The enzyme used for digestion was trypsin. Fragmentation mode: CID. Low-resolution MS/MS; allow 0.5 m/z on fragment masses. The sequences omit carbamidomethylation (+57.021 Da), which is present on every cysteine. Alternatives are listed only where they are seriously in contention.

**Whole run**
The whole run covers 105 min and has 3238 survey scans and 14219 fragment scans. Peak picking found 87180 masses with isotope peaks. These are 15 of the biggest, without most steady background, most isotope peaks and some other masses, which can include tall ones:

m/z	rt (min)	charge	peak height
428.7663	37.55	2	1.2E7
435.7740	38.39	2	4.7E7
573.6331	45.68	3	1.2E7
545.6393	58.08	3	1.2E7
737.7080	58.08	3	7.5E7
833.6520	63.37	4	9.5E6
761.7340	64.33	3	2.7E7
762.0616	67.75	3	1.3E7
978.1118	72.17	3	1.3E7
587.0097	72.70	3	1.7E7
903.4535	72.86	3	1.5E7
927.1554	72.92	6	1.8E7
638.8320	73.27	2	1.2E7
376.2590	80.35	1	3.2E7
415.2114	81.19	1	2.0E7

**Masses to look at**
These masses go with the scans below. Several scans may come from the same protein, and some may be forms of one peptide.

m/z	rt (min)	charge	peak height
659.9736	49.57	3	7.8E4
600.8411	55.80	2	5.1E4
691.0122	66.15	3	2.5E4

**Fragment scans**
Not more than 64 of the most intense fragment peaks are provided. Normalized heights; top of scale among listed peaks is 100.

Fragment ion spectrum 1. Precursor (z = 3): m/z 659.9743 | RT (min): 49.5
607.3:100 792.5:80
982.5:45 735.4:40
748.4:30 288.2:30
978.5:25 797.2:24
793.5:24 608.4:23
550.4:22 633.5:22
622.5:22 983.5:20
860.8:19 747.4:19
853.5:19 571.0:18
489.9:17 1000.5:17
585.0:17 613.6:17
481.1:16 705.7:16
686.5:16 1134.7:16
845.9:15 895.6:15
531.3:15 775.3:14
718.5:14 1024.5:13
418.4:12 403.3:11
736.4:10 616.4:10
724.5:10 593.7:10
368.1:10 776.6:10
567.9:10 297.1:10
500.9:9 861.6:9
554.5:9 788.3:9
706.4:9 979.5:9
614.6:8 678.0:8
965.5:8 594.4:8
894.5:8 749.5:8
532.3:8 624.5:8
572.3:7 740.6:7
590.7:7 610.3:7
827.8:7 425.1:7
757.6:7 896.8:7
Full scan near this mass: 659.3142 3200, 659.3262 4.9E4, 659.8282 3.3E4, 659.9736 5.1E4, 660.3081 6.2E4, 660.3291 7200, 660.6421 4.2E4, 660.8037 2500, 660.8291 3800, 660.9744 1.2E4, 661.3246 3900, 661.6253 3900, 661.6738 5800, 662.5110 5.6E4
Best match: unknown

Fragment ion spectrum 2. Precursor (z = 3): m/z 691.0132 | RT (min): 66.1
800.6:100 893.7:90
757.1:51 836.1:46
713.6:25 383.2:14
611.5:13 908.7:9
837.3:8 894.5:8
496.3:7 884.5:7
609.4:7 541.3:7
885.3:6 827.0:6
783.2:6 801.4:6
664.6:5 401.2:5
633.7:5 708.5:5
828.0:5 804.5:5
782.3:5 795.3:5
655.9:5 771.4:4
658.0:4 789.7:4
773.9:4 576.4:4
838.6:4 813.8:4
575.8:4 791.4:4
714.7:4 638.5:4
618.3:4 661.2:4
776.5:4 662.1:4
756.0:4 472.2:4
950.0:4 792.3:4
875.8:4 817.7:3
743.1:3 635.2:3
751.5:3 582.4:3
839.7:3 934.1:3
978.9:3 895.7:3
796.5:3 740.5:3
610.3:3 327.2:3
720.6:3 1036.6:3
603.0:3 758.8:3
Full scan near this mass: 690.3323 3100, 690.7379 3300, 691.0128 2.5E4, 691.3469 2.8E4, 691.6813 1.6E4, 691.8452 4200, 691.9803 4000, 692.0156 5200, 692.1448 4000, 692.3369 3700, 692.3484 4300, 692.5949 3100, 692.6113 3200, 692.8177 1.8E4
Best match: NGIDASSGFADQAEVLIHAR
ID confidence: secure, 99%
Annotated peaks: 383.2 y(3), 496.3 y(4), 609.4 y(5), 610.3 y(5) isotope, 708.5 y(6), 713.6 y(13)(2+), 757.1 y(14)(2+), 800.6 y(15)(2+), 836.1 b(17)-H2O(2+) or y(16)(2+), 893.7 y(17)(2+), 908.7 y(8), 1036.6 y(9)

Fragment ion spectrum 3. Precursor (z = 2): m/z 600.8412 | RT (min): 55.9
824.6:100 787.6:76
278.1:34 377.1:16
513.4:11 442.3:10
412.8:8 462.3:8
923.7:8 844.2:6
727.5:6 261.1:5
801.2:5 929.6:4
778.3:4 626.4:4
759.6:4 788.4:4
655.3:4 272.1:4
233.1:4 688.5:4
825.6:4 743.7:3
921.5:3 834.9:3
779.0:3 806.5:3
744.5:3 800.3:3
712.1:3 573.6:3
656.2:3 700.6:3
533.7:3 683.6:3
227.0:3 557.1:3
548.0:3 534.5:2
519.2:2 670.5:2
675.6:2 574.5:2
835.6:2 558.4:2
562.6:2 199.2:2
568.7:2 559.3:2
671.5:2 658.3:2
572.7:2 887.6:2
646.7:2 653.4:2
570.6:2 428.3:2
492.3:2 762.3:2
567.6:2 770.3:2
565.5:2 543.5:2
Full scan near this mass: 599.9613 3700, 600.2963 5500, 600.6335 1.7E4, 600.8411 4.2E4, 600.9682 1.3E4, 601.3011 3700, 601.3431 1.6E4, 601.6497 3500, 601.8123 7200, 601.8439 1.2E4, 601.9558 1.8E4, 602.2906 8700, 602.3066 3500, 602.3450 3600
Best match: YNVPTIAGLPR
ID confidence: secure, 99%
Annotated peaks: 261.1 b(2)-NH3, 278.1 b(2), 377.1 b(3), 412.8 y(8)(2+), 442.3 y(4), 462.3 y(9)(2+), 513.4 y(5), 558.4 b(5)-NH3, 626.4 y(6), 688.5 b(6), 727.5 y(7), 759.6 b(7), 806.5 y(8)-H2O, 824.6 y(8), 825.6 y(8) isotope, 923.7 y(9), 929.6 b(9)

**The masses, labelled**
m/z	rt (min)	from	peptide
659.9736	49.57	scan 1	not assigned
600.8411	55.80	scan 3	YNVPTIAGLPR
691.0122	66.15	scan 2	NGIDASSGFADQAEVLIHAR